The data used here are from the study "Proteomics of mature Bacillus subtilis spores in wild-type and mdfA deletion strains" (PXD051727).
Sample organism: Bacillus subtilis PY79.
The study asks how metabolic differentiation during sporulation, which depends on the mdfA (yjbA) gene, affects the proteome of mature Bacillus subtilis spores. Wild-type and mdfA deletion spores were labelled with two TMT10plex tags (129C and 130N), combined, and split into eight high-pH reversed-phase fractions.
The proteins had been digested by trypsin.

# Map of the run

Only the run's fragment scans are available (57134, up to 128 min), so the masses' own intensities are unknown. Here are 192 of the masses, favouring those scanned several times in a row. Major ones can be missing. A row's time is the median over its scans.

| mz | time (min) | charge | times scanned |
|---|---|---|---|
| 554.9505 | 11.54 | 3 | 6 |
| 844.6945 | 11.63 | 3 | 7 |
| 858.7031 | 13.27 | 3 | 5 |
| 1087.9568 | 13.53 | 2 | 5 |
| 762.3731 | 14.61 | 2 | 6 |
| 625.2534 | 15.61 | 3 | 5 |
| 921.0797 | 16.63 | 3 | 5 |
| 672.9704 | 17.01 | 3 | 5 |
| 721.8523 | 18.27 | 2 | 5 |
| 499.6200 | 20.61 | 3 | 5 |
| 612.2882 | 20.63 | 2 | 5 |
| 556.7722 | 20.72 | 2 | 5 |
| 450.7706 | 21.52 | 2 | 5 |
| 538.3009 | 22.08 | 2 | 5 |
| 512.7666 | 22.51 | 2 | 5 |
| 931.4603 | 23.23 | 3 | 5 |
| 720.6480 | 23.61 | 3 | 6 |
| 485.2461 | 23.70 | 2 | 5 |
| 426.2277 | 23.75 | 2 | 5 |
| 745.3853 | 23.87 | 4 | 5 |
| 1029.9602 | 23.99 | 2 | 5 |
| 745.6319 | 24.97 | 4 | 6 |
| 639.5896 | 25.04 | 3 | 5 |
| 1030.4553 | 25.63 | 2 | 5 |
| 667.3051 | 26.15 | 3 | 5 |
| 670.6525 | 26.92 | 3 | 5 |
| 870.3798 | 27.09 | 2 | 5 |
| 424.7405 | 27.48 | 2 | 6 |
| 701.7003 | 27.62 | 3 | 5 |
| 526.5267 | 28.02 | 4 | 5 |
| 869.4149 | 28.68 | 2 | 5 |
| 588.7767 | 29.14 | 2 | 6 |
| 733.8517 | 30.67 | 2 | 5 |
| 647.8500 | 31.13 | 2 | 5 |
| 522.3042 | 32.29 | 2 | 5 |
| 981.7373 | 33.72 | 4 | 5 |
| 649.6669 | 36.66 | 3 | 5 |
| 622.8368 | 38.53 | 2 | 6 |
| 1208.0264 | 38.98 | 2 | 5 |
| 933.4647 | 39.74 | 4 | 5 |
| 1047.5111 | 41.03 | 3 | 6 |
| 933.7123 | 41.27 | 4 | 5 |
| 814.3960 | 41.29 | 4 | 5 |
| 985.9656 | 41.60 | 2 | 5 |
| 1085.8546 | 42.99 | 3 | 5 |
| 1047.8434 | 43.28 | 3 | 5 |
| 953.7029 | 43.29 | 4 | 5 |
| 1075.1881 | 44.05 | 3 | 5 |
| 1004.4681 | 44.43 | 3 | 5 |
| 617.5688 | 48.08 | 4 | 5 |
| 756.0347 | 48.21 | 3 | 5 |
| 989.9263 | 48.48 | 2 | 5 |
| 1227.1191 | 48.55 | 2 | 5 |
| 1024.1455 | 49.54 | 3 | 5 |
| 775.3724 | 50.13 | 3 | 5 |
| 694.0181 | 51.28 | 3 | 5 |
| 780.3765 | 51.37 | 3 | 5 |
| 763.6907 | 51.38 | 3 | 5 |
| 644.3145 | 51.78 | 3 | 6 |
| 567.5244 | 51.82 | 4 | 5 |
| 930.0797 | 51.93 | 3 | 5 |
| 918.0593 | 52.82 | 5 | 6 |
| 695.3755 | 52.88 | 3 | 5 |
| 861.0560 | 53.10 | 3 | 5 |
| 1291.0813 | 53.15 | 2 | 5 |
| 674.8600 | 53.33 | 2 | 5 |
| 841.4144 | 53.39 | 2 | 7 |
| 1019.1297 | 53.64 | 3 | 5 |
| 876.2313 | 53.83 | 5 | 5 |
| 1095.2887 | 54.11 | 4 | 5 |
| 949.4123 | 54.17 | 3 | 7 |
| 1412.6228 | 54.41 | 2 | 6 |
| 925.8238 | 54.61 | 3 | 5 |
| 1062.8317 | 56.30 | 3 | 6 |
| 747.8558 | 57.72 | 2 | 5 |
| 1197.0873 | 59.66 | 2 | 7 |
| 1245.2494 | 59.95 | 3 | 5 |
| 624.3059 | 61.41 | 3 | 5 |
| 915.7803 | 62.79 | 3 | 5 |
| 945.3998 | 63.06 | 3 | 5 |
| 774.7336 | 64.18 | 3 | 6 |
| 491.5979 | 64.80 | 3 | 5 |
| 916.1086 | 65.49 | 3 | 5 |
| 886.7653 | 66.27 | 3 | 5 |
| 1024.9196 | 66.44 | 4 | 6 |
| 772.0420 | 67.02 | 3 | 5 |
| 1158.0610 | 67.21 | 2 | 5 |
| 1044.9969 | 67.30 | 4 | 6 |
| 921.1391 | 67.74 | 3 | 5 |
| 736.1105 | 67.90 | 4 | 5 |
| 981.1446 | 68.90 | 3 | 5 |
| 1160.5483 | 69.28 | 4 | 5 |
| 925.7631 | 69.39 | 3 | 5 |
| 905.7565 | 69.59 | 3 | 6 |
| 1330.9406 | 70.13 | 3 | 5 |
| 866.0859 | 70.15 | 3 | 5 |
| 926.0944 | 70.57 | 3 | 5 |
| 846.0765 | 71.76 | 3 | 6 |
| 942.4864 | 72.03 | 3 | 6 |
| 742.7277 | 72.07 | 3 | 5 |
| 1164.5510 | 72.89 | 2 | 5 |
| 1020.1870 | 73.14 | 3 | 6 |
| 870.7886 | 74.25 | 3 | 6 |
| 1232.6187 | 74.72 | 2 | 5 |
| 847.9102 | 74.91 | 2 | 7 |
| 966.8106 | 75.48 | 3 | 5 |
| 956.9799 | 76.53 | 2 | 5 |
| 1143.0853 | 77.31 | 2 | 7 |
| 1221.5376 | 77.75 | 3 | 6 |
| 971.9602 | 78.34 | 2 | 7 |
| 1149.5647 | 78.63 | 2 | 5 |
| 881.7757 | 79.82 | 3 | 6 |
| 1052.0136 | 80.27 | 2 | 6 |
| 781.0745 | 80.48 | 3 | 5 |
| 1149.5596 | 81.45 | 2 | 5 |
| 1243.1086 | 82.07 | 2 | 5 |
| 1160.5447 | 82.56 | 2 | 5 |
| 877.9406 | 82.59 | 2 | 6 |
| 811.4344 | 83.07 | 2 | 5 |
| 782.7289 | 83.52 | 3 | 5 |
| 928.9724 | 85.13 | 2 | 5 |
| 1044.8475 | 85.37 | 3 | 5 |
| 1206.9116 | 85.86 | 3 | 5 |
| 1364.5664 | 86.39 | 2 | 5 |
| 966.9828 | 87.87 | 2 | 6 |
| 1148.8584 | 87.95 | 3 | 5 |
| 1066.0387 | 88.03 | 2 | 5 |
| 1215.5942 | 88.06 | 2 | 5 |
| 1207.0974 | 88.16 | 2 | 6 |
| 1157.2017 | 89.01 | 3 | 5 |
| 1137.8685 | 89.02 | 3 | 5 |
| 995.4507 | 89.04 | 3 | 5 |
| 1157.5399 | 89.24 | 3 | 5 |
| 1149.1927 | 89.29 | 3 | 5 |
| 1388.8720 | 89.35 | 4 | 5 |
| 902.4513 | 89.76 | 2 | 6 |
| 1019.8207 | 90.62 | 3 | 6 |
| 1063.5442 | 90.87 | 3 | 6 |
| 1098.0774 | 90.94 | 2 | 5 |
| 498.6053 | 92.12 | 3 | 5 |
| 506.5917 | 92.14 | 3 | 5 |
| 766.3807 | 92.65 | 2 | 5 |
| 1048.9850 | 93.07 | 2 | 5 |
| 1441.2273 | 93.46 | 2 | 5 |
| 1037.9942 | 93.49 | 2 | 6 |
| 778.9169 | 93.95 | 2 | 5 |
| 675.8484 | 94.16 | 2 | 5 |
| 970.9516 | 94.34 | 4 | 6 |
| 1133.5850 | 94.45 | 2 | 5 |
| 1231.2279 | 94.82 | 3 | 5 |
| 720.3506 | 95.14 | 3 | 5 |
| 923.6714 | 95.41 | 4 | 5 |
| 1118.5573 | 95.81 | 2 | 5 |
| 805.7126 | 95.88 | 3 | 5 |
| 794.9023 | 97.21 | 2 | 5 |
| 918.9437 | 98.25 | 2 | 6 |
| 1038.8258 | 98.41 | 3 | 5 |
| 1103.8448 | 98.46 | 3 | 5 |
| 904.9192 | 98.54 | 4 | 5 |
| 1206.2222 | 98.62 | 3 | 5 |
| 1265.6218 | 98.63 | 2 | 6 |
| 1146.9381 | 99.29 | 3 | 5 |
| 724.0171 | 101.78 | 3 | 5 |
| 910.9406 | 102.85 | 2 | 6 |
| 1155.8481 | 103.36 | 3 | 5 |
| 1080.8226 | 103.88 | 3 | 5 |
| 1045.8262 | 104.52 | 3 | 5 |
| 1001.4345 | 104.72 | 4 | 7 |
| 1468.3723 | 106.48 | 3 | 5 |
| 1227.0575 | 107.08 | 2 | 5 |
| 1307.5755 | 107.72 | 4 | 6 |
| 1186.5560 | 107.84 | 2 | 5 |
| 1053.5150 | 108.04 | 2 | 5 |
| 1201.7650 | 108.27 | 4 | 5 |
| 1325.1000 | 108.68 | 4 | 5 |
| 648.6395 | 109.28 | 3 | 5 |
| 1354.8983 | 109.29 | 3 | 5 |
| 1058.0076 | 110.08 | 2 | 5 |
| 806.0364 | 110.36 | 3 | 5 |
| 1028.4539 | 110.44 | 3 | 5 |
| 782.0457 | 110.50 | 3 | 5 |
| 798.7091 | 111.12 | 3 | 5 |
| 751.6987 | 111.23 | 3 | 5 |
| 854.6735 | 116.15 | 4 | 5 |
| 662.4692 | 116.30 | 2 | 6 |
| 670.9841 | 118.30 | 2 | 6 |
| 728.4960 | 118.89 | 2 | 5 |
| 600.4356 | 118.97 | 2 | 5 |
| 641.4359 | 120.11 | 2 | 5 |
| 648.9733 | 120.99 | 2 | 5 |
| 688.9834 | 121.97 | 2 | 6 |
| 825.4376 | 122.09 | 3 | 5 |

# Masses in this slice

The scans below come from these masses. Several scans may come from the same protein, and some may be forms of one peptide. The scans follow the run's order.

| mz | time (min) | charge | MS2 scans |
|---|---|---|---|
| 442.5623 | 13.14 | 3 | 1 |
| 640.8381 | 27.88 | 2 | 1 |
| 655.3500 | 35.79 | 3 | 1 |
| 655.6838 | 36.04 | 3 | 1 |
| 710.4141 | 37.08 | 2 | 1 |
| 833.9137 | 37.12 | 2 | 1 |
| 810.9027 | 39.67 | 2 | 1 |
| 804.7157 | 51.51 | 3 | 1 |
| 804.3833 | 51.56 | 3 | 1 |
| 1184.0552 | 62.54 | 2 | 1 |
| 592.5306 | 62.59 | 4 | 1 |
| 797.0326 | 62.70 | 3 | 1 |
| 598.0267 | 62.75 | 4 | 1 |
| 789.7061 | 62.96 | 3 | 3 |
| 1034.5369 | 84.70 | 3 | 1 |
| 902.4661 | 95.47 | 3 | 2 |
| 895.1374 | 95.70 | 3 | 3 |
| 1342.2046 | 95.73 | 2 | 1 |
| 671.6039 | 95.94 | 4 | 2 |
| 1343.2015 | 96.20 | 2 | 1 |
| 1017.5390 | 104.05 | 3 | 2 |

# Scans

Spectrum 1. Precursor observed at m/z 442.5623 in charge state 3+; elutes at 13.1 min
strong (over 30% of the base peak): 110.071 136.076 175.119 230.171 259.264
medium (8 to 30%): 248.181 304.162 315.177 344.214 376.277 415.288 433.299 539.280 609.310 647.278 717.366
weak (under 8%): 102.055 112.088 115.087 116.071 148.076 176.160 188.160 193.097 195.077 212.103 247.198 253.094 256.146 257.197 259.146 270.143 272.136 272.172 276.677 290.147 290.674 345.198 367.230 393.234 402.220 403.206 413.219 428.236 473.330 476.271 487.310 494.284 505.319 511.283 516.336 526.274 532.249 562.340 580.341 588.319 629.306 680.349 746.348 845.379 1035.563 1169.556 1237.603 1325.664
Top candidate: (+229.16)-NVHVDEGGNR
Assignment confidence: favoured
Other possibilities: n/a
Ion assignments: imm E (102.055), imm H (110.071), imm R-NH3 (112.088), y1+ (175.119), intact tag (230.171), y2-NH3+ (272.136), b3++ (290.674), b1+ (344.214), y4+ (403.206), a2+ (415.288), y5+ (532.249), b3+ (580.341), y6+ (647.278), y7+ (746.348)

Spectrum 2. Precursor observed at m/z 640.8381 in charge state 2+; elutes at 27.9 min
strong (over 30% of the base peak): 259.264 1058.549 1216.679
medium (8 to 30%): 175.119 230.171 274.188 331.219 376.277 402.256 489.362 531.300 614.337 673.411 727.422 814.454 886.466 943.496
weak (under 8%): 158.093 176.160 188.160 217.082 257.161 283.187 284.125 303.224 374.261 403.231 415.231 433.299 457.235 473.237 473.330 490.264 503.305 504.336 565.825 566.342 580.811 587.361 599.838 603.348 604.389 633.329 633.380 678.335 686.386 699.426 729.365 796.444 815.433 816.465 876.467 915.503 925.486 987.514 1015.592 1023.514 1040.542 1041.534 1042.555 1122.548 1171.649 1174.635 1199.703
Top candidate: (+229.16)-TAEM(+15.99)ISEVR
Assignment confidence: secure
Other possibilities: n/a
Ion assignments: y1-NH3+ (158.093), y1+ (175.119), intact tag (230.171), y2-NH3+ (257.161), y2+ (274.188), a1+ (303.224), b1+ (331.219), a2+ (374.261), b2+ (402.256), y3+ (403.231), y4-NH3+ (473.237), y4+ (490.264), a3+ (503.305), b3+ (531.300), y5+ (603.348), b4-CH4SO+ (614.337), b4+ (678.335), y6-CH4SO+ (686.386), b5-CH4SO+ (727.422), b6-CH4SO+ (814.454), y7-CH4SO+ (815.433), y8-CH4SO+ (886.466), b7-CH4SO+ (943.496)

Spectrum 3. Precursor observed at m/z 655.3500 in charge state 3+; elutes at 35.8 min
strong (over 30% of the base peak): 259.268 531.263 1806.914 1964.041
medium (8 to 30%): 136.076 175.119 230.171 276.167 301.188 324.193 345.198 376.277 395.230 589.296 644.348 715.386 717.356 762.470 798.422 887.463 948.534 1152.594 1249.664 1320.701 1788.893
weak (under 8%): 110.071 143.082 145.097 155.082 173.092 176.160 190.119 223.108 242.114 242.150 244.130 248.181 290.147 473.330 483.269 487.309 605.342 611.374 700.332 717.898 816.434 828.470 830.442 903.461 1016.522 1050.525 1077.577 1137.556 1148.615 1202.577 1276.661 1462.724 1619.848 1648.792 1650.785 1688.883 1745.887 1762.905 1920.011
Top candidate: (+229.16)-DADIATAEADK(+229.16)ETR
Assignment confidence: secure
Other possibilities: n/a
Ion assignments: y1+ (175.119), intact tag (230.171), internal-ATA (244.130), y2+ (276.167), b1+ (345.198), b3+ (531.263), b4+ (644.348), b5+ (715.386), y4+ (762.470), b6-H2O+ (798.422), b6+ (816.434), b7+ (887.463), y6+ (948.534), b8+ (1016.522), y7+ (1077.577), y8+ (1148.615), b10+ (1202.577), y9+ (1249.664), y10+ (1320.701), y13+ (1619.848), b12+ (1688.883), prec+ (1964.041)

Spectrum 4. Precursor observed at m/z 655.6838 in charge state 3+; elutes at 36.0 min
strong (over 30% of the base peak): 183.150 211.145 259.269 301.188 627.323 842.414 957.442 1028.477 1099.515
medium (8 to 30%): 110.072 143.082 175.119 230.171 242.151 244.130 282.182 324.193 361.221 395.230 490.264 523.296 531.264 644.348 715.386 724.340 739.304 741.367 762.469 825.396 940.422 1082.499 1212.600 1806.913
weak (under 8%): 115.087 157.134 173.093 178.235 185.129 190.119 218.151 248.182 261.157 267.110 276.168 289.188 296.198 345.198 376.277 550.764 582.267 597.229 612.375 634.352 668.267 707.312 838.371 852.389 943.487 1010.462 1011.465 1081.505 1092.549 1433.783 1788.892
Top candidate: (+229.16)-DADIATAEADK(+229.16)ETR picked at isotope +1
Assignment confidence: favoured
Other possibilities: n/a
Ion assignments: y1+ (175.119), intact tag (230.171), y2+ (276.168), b1+ (345.198), b3+ (531.264), b4+ (644.348), b5+ (715.386), y4+ (762.469), y11+ (1433.783)

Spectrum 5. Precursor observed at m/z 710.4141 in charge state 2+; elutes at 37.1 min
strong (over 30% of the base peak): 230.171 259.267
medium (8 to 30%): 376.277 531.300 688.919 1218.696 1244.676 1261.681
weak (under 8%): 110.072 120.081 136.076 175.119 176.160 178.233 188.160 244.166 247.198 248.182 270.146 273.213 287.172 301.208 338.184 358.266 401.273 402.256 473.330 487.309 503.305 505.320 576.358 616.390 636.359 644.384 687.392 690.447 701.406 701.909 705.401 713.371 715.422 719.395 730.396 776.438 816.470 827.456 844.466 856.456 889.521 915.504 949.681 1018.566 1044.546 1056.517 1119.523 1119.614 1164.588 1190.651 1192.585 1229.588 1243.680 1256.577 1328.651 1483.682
Top candidate: (+229.16)-ATEIAEAEK(+229.16)
Assignment confidence: probable
Other possibilities: n/a
Ion assignments: intact tag (230.171), a1+ (273.213), b1+ (301.208), y1-H2O+ (358.266), y1+ (376.277), b2+ (402.256), y2-H2O+ (487.309), a3+ (503.305), y2+ (505.320), b3+ (531.300), y3+ (576.358), a4+ (616.390), b4+ (644.384), y4-H2O+ (687.392), prec-H2O++ (701.406), y4+ (705.401), b5+ (715.422), y5+ (776.438), a6+ (816.470), b6+ (844.466), y6+ (889.521), b7+ (915.504), y7+ (1018.566), b8+ (1044.546), y8+ (1119.614)

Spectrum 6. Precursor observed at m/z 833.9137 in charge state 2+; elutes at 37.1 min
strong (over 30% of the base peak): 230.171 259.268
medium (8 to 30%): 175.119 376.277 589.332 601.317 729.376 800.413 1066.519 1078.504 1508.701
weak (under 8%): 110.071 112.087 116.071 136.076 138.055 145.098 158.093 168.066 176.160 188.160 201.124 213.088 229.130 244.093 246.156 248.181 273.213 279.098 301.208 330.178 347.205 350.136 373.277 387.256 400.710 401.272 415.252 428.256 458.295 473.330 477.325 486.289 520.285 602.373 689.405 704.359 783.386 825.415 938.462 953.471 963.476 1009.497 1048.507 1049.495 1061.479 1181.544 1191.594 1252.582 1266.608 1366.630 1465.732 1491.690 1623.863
Top candidate: (+229.16)-ANADQAYDLETAR
Assignment confidence: secure
Other possibilities: n/a
Ion assignments: imm R-NH3 (112.087), imm Y (136.076), y1-NH3+ (158.093), y1+ (175.119), y2-NH3+ (229.130), intact tag (230.171), internal-DQ (244.093), y2+ (246.156), a1+ (273.213), internal-YD (279.098), b1+ (301.208), y3-NH3+ (330.178), y3+ (347.205), internal-AYD (350.136), a2+ (387.256), b2+ (415.252), a3+ (458.295), b3+ (486.289), y5+ (589.332), b4+ (601.317), y6+ (704.359), b5+ (729.376), b6-NH3+ (783.386), b6+ (800.413), y8+ (938.462), b7+ (963.476), y9-H2O+ (1048.507), y9-NH3+ (1049.495), b8-NH3+ (1061.479), y9+ (1066.519), b8+ (1078.504), y10+ (1181.544), b9+ (1191.594), y11+ (1252.582), y12+ (1366.630)

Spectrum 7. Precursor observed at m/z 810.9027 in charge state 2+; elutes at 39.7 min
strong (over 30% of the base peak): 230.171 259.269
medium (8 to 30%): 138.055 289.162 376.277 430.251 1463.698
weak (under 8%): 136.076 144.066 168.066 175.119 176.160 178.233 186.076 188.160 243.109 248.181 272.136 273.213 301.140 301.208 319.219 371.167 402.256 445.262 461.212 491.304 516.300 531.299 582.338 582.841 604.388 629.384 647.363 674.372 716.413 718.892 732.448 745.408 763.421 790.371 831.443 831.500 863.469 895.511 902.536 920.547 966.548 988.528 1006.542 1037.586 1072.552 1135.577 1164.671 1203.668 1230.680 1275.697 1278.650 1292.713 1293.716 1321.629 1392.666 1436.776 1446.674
Top candidate: (+229.16)-AGSALSDISEGDNR
Assignment confidence: probable
Other possibilities: n/a
Ion assignments: y1+ (175.119), intact tag (230.171), y2-NH3+ (272.136), a1+ (273.213), y2+ (289.162), b1+ (301.208), b3+ (445.262), y4+ (461.212), b4+ (516.300), b5+ (629.384), b6+ (716.413), y7+ (790.371), b7+ (831.443)

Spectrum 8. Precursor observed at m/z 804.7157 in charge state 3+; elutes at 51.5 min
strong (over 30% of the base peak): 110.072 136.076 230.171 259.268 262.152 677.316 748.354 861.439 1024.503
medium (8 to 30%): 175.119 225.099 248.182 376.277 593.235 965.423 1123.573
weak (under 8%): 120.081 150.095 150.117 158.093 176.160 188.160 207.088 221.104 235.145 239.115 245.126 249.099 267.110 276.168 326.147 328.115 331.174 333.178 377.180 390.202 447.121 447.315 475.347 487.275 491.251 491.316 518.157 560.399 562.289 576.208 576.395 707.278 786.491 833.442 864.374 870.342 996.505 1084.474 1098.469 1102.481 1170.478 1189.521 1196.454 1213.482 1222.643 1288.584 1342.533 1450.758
Top candidate: (+229.16)-C(+57.02)TADAIYVVSHTGETAEN(+0.98)SR picked at isotope +1
Assignment confidence: probable
Other possibilities: n/a
Ion assignments: imm H (110.072), imm Y (136.076), y1-NH3+ (158.093), y1+ (175.119), internal-SH-H2O (207.088), internal-HT-H2O (221.104), internal-SH (225.099), intact tag (230.171), internal-HT (239.115), y2-NH3+ (245.126), y2+ (262.152), internal-SHT (326.147), y3+ (377.180), b1+ (390.202), b2+ (491.251), b3+ (562.289), b4+ (677.316), b5+ (748.354), a6+ (833.442), b6+ (861.439), y8+ (864.374), y9+ (965.423), a7+ (996.505), b7+ (1024.503), y10-H2O+ (1084.474), y10+ (1102.481), b8+ (1123.573), y11+ (1189.521), b9+ (1222.643), y12+ (1288.584)

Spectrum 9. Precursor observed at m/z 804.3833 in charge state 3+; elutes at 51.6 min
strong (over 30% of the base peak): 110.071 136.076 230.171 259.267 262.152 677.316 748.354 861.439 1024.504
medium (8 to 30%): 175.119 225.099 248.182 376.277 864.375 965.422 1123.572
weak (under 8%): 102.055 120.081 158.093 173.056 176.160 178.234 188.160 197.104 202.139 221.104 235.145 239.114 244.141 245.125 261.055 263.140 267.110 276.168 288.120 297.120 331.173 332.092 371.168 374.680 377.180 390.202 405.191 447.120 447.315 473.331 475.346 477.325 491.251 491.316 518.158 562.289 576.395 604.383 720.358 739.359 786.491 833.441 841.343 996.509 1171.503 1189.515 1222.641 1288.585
Top candidate: (+229.16)-C(+57.02)TADAIYVVSHTGETAEN(+0.98)SR
Assignment confidence: secure
Other possibilities: n/a
Ion assignments: imm E (102.055), imm H (110.071), imm Y (136.076), y1-NH3+ (158.093), y1+ (175.119), internal-SH-CO (197.104), internal-HT-H2O (221.104), internal-SH (225.099), intact tag (230.171), internal-YV-CO (235.145), internal-HT (239.114), y2-H2O+ (244.141), y2-NH3+ (245.125), y2+ (262.152), internal-YV (263.140), internal-TAD (288.120), y3+ (377.180), b1+ (390.202), b2+ (491.251), b3+ (562.289), b4+ (677.316), a5+ (720.358), b5+ (748.354), a6+ (833.441), b6+ (861.439), y8+ (864.375), y9+ (965.422), a7+ (996.509), b7+ (1024.504), b8+ (1123.572), y11-H2O+ (1171.503), y11+ (1189.515), b9+ (1222.641), y12+ (1288.585)

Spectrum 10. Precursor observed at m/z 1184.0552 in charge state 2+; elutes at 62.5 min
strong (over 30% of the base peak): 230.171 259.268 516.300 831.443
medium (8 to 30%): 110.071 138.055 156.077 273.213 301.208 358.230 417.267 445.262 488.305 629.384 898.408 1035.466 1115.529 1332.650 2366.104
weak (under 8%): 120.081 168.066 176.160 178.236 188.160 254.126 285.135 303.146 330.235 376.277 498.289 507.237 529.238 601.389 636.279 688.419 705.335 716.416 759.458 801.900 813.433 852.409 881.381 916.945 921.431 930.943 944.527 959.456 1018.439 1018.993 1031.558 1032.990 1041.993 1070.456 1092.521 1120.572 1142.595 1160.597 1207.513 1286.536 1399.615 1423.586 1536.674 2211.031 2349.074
Relative to scan 7, this peptide measures about 746.30 Da heavier. The peaks in common include scan 7's b1+, b3+, b4+, b5+, b6+ and b7+. Moved by the same mass: scan 7's y1+ to 921.431 (y7+ here), y2+ to 1035.466 (y8+ here), y4+ to 1207.513 (y10+ here), y7+ to 1536.674 (y13+ here).
Top candidate: (+229.16)-AGSALSDISEGDNREEGFFH
Assignment confidence: secure
Other possibilities: n/a
Ion assignments: imm H (110.071), imm F (120.081), y1+ (156.077), intact tag (230.171), a1+ (273.213), y2-H2O+ (285.135), b1+ (301.208), y2+ (303.146), a2+ (330.235), b2+ (358.230), a3+ (417.267), b3+ (445.262), a4+ (488.305), b4-H2O+ (498.289), y4+ (507.237), b4+ (516.300), internal-NREE (529.238), a5+ (601.389), b5+ (629.384), y5+ (636.279), a6+ (688.419), b6+ (716.416), b14++ (801.900), b7-H2O+ (813.433), b7+ (831.443), y7+ (921.431), b16++ (930.943), b8+ (944.527), b17++ (959.456), y8-NH3+ (1018.439), b9+ (1031.558), b18++ (1032.990), y8+ (1035.466), b10-H2O+ (1142.595), b10+ (1160.597), y10+ (1207.513), b12+ (1332.650), y12+ (1423.586), y13+ (1536.674)

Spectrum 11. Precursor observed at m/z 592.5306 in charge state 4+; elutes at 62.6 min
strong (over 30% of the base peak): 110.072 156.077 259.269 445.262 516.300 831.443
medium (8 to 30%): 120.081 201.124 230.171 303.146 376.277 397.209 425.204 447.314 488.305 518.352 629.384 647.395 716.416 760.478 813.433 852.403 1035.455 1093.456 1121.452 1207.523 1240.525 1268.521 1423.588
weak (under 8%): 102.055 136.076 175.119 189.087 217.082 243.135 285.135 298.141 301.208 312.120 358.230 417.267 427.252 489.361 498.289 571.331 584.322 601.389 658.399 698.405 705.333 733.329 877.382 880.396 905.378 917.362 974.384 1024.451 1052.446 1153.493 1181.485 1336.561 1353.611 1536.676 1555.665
The same neutral mass as scan 10, in a different charge state and at about the same time. The peaks in common include scan 10's b5+, b6+, b7+, y1+, y2+, y10+, y12+ and y13+.
Top candidate: (+229.16)-AGSALSDISEGDNREEGFFH
Assignment confidence: secure
Other possibilities: n/a
Ion assignments: imm E (102.055), imm H (110.072), imm F (120.081), y1+ (156.077), internal-SE-CO (189.087), internal-LS (201.124), internal-SE (217.082), intact tag (230.171), y2-H2O+ (285.135), b1+ (301.208), y2+ (303.146), b2+ (358.230), a3+ (417.267), b3-H2O+ (427.252), b3+ (445.262), a4+ (488.305), b4-H2O+ (498.289), b4+ (516.300), a5+ (601.389), b5+ (629.384), b6-H2O+ (698.405), b6+ (716.416), b7-H2O+ (813.433), b7+ (831.443), y10+ (1207.523), y11+ (1336.561), y12+ (1423.588), y13+ (1536.676)

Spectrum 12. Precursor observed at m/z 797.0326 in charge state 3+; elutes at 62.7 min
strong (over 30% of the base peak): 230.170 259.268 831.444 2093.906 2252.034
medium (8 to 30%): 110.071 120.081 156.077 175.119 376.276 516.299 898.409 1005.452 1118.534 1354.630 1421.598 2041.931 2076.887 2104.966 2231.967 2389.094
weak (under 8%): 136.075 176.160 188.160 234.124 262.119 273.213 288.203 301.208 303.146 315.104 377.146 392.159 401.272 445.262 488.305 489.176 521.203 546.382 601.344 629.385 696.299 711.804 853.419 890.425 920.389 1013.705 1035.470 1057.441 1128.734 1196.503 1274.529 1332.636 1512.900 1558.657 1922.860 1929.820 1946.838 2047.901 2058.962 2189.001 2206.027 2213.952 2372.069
Top candidate: (+229.16)-AGSALSDISEGDNREEGFFH, carrying a sodium ion in place of a proton (+21.982 Da) at an undetermined site
Assignment confidence: uncertain
Other possibilities: n/a
Ion assignments: imm H (110.071), imm F (120.081), y1+ (156.077), intact tag (230.170), a1+ (273.213), b1+ (301.208), y2+ (303.146), b3+ (445.262), a4+ (488.305), b4+ (516.299), b5+ (629.385), b7+ (831.444), b18-NH3++ (1035.470), y8+ (1057.441), y13+ (1558.657), b17-NH3+ (1922.860), prec+ (2389.094)

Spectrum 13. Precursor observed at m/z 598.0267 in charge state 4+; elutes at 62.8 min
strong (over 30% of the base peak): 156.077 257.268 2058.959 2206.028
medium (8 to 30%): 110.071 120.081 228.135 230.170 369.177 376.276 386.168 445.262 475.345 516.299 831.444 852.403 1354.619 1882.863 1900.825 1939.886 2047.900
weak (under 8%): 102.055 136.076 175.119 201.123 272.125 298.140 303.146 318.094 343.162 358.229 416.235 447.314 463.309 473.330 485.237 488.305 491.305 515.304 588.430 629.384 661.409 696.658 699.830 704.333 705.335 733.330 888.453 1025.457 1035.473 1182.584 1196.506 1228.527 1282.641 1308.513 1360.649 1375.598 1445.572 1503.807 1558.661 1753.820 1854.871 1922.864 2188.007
Against scan 10, this peptide measures about 21.98 Da heavier. The peaks in common include that scan's b2+, b3+, b4+, b5+, b7+, y1+, y2+ and y8+. Moved by the same mass: scan 10's b10+ to 1182.584, y12+ to 1445.572, y13+ to 1558.661.
Top candidate: (+229.16)-AGSALSDISEGDNREEGFFH plus a sodium ion in place of a proton (+21.982 Da), site not determined
Assignment confidence: probable
Other possibilities: n/a
Ion assignments: imm E (102.055), imm H (110.071), imm F (120.081), y1+ (156.077), intact tag (230.170), y2+ (303.146), b2+ (358.229), b3+ (445.262), a4+ (488.305), b4+ (516.299), b5+ (629.384), b7+ (831.444), y8+ (1035.473), b10+ (1182.584), y12+ (1445.572), y13+ (1558.661), b15+ (1753.820), a16+ (1854.871), b16+ (1882.863), b17-NH3+ (1922.864), b17+ (1939.886)

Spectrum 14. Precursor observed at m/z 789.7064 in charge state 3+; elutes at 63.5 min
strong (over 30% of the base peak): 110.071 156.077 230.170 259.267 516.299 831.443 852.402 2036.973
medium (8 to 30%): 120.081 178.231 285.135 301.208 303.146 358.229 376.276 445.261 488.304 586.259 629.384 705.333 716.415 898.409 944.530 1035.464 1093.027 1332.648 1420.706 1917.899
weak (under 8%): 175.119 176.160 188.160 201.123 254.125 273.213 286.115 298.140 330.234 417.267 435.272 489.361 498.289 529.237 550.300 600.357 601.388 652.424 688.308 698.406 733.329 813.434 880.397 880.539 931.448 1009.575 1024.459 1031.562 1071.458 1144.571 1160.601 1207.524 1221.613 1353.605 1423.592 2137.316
Same neutral mass as scan 10, in a different charge state. Recurring here: that scan's b9+, b10+, b12+, y1+, y2+, y8+, y10+ and y12+.
Top candidate: (+229.16)-AGSALSDISEGDNREEGFFH
Assignment confidence: secure
Other possibilities: n/a
Ion assignments: imm H (110.071), imm F (120.081), y1+ (156.077), internal-LS (201.123), intact tag (230.170), y4++ (254.125), a1+ (273.213), y2-H2O+ (285.135), b1+ (301.208), y2+ (303.146), a2+ (330.234), b2+ (358.229), a3+ (417.267), b3+ (445.261), a4+ (488.304), b4-H2O+ (498.289), b4+ (516.299), internal-NREE (529.237), a5+ (601.388), b5+ (629.384), b6-H2O+ (698.406), b6+ (716.415), b7-H2O+ (813.434), b7+ (831.443), b8+ (944.530), b9+ (1031.562), y8+ (1035.464), b10+ (1160.601), y10+ (1207.524), b12+ (1332.648), y12+ (1423.592), b17+ (1917.899)

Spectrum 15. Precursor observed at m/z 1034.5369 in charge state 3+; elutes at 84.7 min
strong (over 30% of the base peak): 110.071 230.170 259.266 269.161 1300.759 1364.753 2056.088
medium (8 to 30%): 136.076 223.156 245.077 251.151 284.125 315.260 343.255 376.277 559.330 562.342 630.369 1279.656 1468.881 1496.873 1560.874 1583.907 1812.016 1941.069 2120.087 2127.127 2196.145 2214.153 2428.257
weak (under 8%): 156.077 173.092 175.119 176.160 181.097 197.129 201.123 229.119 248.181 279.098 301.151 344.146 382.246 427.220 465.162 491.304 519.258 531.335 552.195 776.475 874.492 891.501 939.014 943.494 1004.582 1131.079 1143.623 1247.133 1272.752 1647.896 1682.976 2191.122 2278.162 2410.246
Top candidate: (+229.16)-ITDAM(+15.99)TEK(+229.16)PVSVEEDASVDEVLHL
Assignment confidence: probable
Other possibilities: n/a
Ion assignments: imm H (110.071), intact tag (230.170), y2-H2O+ (251.151), y2+ (269.161), a1+ (315.260), b1+ (343.255), internal-VDE (344.146), y3+ (382.246), a3+ (531.335), b3+ (559.330), b4+ (630.369), b7-CH4SO+ (943.494), b17-NH3++ (1131.079), b8-CH4SO+ (1300.759), b8+ (1364.753), b10-CH4SO+ (1496.873), b10+ (1560.874), b11-CH4SO+ (1583.907), b11+ (1647.896), b12-CH4SO+ (1682.976), b13-CH4SO+ (1812.016), b14-CH4SO+ (1941.069), b15-CH4SO+ (2056.088), b15+ (2120.087), b16-CH4SO+ (2127.127), b16+ (2191.122), b17-CH4SO+ (2214.153), b17+ (2278.162), b19-CH4SO+ (2428.257)

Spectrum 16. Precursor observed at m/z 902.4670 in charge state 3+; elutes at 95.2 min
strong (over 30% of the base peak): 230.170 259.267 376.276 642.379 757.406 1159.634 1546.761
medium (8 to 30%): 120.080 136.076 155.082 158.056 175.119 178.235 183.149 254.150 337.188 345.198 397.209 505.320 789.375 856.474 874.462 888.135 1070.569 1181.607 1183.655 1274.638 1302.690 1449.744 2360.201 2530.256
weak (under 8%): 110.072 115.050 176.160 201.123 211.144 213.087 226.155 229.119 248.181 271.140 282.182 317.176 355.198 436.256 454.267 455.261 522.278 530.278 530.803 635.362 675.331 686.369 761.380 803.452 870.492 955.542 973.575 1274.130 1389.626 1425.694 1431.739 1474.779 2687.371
Top candidate: (+229.16)-DANVGAIPVVDEDGETLVGIVTDR with a sodium ion in place of a proton (+21.982 Da); the site is not settled
Assignment confidence: uncertain
Other possibilities: n/a
Ion assignments: y1+ (175.119), intact tag (230.170), internal-NVG (271.140), internal-AIP (282.182), b1+ (345.198), b3+ (530.278), b5+ (686.369), b6+ (757.406), b7+ (870.492), y9+ (973.575), y11+ (1159.634), b11+ (1302.690), b12+ (1431.739), b13+ (1546.761)

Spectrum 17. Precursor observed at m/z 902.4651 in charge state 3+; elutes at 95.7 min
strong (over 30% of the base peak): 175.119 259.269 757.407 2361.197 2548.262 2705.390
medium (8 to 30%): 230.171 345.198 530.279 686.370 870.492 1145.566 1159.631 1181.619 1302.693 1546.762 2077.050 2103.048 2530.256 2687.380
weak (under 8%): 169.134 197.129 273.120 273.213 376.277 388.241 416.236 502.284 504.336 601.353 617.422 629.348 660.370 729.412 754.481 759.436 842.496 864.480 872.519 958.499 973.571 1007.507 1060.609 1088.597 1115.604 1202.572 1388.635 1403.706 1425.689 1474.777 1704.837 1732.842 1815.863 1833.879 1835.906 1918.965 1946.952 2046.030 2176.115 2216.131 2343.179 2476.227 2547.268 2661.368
Top candidate: unknown

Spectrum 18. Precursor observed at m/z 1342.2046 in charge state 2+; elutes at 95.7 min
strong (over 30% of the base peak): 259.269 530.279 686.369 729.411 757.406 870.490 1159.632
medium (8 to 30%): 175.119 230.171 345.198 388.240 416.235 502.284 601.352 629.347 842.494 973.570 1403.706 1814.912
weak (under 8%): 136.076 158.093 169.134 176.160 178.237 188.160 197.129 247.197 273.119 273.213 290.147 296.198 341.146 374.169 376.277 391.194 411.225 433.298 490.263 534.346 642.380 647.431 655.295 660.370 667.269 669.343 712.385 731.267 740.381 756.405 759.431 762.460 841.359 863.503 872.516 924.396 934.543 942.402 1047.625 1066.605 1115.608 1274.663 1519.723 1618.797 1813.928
Top candidate: (+229.16)-DANVGAIPVVDEDGETLVGIVTDR
Assignment confidence: secure
Other possibilities: n/a
Ion assignments: y1-NH3+ (158.093), internal-PV-CO (169.134), y1+ (175.119), internal-PV (197.129), intact tag (230.171), y2-NH3+ (273.119), y2+ (290.147), internal-PVV (296.198), b1+ (345.198), y3-NH3+ (374.169), a2+ (388.240), y3+ (391.194), internal-PVVD (411.225), b2+ (416.235), y4+ (490.263), a3+ (502.284), b3+ (530.279), a4+ (601.352), b4+ (629.347), internal-PVVDED (655.295), y6+ (660.370), b5-NH3+ (669.343), b5+ (686.369), a6+ (729.411), b6-NH3+ (740.381), b6+ (757.406), y7+ (759.431), a7+ (842.494), b7+ (870.490), y8+ (872.516), y9+ (973.570), b9+ (1066.605), y11+ (1159.632), y12+ (1274.663), y13+ (1403.706), y17+ (1813.928)

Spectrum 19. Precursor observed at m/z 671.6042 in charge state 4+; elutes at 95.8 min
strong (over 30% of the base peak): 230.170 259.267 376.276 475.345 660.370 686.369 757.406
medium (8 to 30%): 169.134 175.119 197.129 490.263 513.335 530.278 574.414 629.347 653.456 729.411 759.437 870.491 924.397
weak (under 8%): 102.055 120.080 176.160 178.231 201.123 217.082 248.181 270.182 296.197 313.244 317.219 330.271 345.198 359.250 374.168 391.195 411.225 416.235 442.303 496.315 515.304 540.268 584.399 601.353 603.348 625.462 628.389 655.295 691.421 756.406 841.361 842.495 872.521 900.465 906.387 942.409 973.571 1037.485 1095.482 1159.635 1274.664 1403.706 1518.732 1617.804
Same neutral mass as scan 18, at another charge and at about the same time. Shared peaks include scan 18's y4+, y6+, y7+, y8+, y9+, y11+, y12+ and y13+.
Top candidate: (+229.16)-DANVGAIPVVDEDGETLVGIVTDR
Assignment confidence: secure
Other possibilities: n/a
Ion assignments: imm E (102.055), y1+ (175.119), intact tag (230.170), internal-LVG (270.182), internal-PVV (296.197), b1+ (345.198), y3-NH3+ (374.168), y3+ (391.195), internal-PVVD (411.225), b2+ (416.235), y4+ (490.263), b3+ (530.278), internal-PVVDE (540.268), a4+ (601.353), y5+ (603.348), b4+ (629.347), internal-PVVDED (655.295), y6+ (660.370), b5+ (686.369), a6+ (729.411), b6+ (757.406), y7+ (759.437), a7+ (842.495), b7+ (870.491), y8+ (872.521), y9+ (973.571), y11+ (1159.635), y12+ (1274.664), y13+ (1403.706), y14+ (1518.732), y15+ (1617.804)

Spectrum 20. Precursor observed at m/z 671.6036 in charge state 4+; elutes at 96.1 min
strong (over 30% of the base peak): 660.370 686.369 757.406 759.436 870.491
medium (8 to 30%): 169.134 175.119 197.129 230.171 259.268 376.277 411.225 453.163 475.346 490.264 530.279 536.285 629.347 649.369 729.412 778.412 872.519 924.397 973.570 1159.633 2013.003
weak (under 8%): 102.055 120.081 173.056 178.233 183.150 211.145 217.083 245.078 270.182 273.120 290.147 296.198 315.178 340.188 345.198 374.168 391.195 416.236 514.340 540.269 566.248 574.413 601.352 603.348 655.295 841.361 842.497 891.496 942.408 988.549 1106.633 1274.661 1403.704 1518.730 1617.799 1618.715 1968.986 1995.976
The same precursor as scan 19 and at about the same time. The peaks in common include that scan's y7+, y8+, y9+, y11+, y12+, y13+, y14+ and y15+.
Top candidate: (+229.16)-DANVGAIPVVDEDGETLVGIVTDR
Assignment confidence: secure
Other possibilities: n/a
Ion assignments: imm E (102.055), internal-PV-CO (169.134), internal-DG (173.056), y1+ (175.119), internal-IP-CO (183.150), internal-PV (197.129), internal-IP (211.145), internal-TD (217.083), intact tag (230.171), internal-DE (245.078), internal-LVG (270.182), y2-NH3+ (273.120), y2+ (290.147), internal-PVV (296.198), b1+ (345.198), y3-NH3+ (374.168), y3+ (391.195), internal-PVVD (411.225), b2+ (416.236), y4+ (490.264), b3+ (530.279), internal-PVVDE (540.269), a4+ (601.352), y5+ (603.348), b4+ (629.347), internal-PVVDED (655.295), y6+ (660.370), b5+ (686.369), a6+ (729.412), b6+ (757.406), y7+ (759.436), a7+ (842.497), b7+ (870.491), y8+ (872.519), y9+ (973.570), y11+ (1159.633), y12+ (1274.661), y13+ (1403.704), y14+ (1518.730), y15+ (1617.799)

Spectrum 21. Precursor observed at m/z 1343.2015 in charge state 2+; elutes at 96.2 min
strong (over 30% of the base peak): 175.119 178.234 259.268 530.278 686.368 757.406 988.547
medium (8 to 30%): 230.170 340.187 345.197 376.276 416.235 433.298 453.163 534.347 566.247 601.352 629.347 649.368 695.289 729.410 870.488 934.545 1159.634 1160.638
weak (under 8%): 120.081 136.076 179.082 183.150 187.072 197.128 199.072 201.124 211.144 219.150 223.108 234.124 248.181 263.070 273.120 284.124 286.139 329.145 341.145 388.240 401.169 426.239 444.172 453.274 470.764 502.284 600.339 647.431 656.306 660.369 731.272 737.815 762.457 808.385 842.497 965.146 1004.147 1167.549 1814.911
Top candidate: (+229.16)-DANVGAIPVVDEDGETLVGIVTDR picked at isotope +2
Assignment confidence: probable
Other possibilities: n/a
Ion assignments: y1+ (175.119), intact tag (230.170), y2-NH3+ (273.120), b1+ (345.197), a2+ (388.240), b2+ (416.235), a3+ (502.284), b3+ (530.278), a4+ (601.352), b4+ (629.347), y6+ (660.369), b5+ (686.368), a6+ (729.410), b6+ (757.406), a7+ (842.497), b7+ (870.488), y11+ (1159.634), y11+ isotope (1160.638)

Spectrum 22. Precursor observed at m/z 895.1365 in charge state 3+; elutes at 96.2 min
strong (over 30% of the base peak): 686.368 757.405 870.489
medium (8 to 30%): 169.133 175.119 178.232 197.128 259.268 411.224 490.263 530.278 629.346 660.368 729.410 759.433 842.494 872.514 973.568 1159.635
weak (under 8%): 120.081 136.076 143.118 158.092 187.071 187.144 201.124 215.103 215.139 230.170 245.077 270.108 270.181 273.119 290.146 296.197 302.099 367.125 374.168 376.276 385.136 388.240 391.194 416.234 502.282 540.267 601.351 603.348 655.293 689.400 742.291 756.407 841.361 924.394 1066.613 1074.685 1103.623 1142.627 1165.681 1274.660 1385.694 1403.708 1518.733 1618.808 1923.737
The same neutral mass as scan 19, at another charge and at about the same time. The peaks in common include that scan's y6+, y7+, y8+, y9+, y11+, y12+, y13+ and y14+.
Top candidate: (+229.16)-DANVGAIPVVDEDGETLVGIVTDR
Assignment confidence: secure
Other possibilities: n/a
Ion assignments: y1-NH3+ (158.092), internal-PV-CO (169.133), y1+ (175.119), internal-GE (187.071), internal-TL-CO (187.144), internal-PV (197.128), internal-VT (201.124), internal-VD (215.103), internal-TL (215.139), intact tag (230.170), internal-DE (245.077), internal-LVG (270.181), y2-NH3+ (273.119), y2+ (290.146), internal-PVV (296.197), internal-EDG (302.099), y3-NH3+ (374.168), a2+ (388.240), y3+ (391.194), internal-PVVD (411.224), b2+ (416.234), y4+ (490.263), a3+ (502.282), b3+ (530.278), internal-PVVDE (540.267), a4+ (601.351), y5+ (603.348), b4+ (629.346), internal-PVVDED (655.293), y6+ (660.368), b5+ (686.368), a6+ (729.410), b6+ (757.405), y7+ (759.433), a7+ (842.494), b7+ (870.489), y8+ (872.514), y9+ (973.568), b9+ (1066.613), y11+ (1159.635), b10+ (1165.681), y12+ (1274.660), y13-H2O+ (1385.694), y13+ (1403.708), y14+ (1518.733)

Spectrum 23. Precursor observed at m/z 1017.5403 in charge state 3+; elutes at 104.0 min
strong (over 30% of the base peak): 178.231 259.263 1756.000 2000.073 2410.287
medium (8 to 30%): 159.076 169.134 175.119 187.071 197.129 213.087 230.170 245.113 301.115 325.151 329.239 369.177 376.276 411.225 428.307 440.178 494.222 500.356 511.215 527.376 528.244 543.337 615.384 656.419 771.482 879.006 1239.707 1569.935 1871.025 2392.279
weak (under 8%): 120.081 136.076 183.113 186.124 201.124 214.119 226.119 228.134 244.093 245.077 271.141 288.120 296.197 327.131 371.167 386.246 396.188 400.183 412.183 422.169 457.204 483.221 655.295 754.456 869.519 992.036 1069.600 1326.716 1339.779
Top candidate: DANVGAIPVVDEDGETLVGIVTDRDLVLR
Assignment confidence: secure
Other possibilities: n/a
Ion assignments: a2+ (159.076), internal-PV-CO (169.134), y1+ (175.119), internal-VT-H2O (183.113), internal-NV-CO (186.124), b2+ (187.071), internal-PV (197.129), internal-VT (201.124), internal-NV (214.119), internal-VGA (228.134), internal-DE (245.077), internal-NVG (271.141), internal-GET (288.120), internal-PVV (296.197), b3+ (301.115), y6++ (386.246), b4+ (400.183), internal-PVVD (411.225), b5-NH3+ (440.178), b5+ (457.204), y4+ (500.356), b6-NH3+ (511.215), b6+ (528.244), y5+ (615.384), internal-PVVDED (655.295), y6-NH3+ (754.456), y6+ (771.482), y9-NH3+ (1069.600), y11-NH3+ (1239.707), y14+ (1569.935), y16+ (1756.000), y17+ (1871.025), y18+ (2000.073), y22-H2O+ (2392.279), y22+ (2410.287)

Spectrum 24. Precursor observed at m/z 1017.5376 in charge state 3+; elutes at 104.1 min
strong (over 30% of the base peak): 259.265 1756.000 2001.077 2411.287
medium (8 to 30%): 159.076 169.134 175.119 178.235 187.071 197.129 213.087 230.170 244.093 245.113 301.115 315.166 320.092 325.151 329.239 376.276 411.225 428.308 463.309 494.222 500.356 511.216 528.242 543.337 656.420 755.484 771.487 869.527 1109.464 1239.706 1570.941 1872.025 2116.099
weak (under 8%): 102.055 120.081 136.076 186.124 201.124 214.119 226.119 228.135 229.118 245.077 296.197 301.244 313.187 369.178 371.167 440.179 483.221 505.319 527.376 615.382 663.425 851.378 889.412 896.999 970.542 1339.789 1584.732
The same precursor as scan 23 and at about the same time. The peaks in common include that scan's b2+, b3+, b6+, y1+, y4+, y5+, y6+ and y16+.
Top candidate: DANVGAIPVVDEDGETLVGIVTDRDLVLR
Assignment confidence: probable
Other possibilities: n/a
Ion assignments: imm E (102.055), a2+ (159.076), y1+ (175.119), b2+ (187.071), internal-VGA (228.135), internal-PVV (296.197), b3+ (301.115), internal-PVVD (411.225), b5-NH3+ (440.179), y4+ (500.356), b6-NH3+ (511.216), b6+ (528.242), y5+ (615.382), y6+ (771.487), y8-NH3+ (970.542), y11-NH3+ (1239.706), y16+ (1756.000)

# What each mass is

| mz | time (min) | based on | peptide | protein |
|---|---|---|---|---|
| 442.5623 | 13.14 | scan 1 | (+229.16)-NVHVDEGGNR (uncertain) | floT, if the peptide is right |
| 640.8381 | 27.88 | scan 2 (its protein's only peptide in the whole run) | (+229.16)-TAEM(+15.99)ISEVR | dapB (rests on one peptide) |
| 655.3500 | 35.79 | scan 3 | (+229.16)-DADIATAEADK(+229.16)ETR | floT |
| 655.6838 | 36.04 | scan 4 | (+229.16)-DADIATAEADK(+229.16)ETR picked at isotope +1 (uncertain) | floT, if the peptide is right |
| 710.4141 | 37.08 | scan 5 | (+229.16)-ATEIAEAEK(+229.16) | floT (or a close relative) |
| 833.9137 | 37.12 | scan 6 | (+229.16)-ANADQAYDLETAR | floT |
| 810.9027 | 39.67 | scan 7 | (+229.16)-AGSALSDISEGDNR | ylbB |
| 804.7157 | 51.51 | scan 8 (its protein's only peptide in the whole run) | (+229.16)-C(+57.02)TADAIYVVSHTGETAEN(+0.98)SR picked at isotope +1 | ytzL (rests on one peptide) |
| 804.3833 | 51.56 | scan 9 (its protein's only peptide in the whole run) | (+229.16)-C(+57.02)TADAIYVVSHTGETAEN(+0.98)SR | ytzL (rests on one peptide) |
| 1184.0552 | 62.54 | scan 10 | (+229.16)-AGSALSDISEGDNREEGFFH | ylbB |
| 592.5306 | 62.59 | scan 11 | (+229.16)-AGSALSDISEGDNREEGFFH | ylbB |
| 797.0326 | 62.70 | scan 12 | (+229.16)-AGSALSDISEGDNREEGFFH + a sodium ion in place of a proton (+21.982 Da) (site open) (only a guess) | ylbB, if the peptide is right |
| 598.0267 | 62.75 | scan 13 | (+229.16)-AGSALSDISEGDNREEGFFH, carrying a sodium ion in place of a proton (+21.982 Da) at an undetermined site | ylbB |
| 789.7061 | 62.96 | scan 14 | (+229.16)-AGSALSDISEGDNREEGFFH | ylbB |
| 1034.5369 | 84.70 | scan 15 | (+229.16)-ITDAM(+15.99)TEK(+229.16)PVSVEEDASVDEVLHL | ylbB |
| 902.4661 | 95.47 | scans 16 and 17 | (+229.16)-DANVGAIPVVDEDGETLVGIVTDR, carrying a sodium ion in place of a proton (+21.982 Da) at an undetermined site (only a guess) | ylbB, if the peptide is right |
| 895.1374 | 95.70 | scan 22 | (+229.16)-DANVGAIPVVDEDGETLVGIVTDR | ylbB |
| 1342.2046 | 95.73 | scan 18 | (+229.16)-DANVGAIPVVDEDGETLVGIVTDR | ylbB |
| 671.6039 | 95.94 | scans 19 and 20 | (+229.16)-DANVGAIPVVDEDGETLVGIVTDR | ylbB |
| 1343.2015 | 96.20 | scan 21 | (+229.16)-DANVGAIPVVDEDGETLVGIVTDR picked at isotope +2 | ylbB |
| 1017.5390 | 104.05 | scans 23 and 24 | DANVGAIPVVDEDGETLVGIVTDRDLVLR | ylbB |

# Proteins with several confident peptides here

- Scans 3, 5 and 6: 3 peptides of Flotillin-like protein FloT (floT, O32076). These scans cover residues 210-223, 241-249 and 267-279 of its 509 residues. 1 of the peptides could also come from a close relative. Scans 1 and 4 may belong here too.
- Scans 7, 10, 11, 13, 14, 15, 18, 19, 20, 21, 22, 23 and 24: 5 peptides of Uncharacterized protein YlbB (ylbB, O34682). These scans cover residues 30-58, 70-93 and 129-148 of its 148 residues. Scans 12 and 16 may belong here too.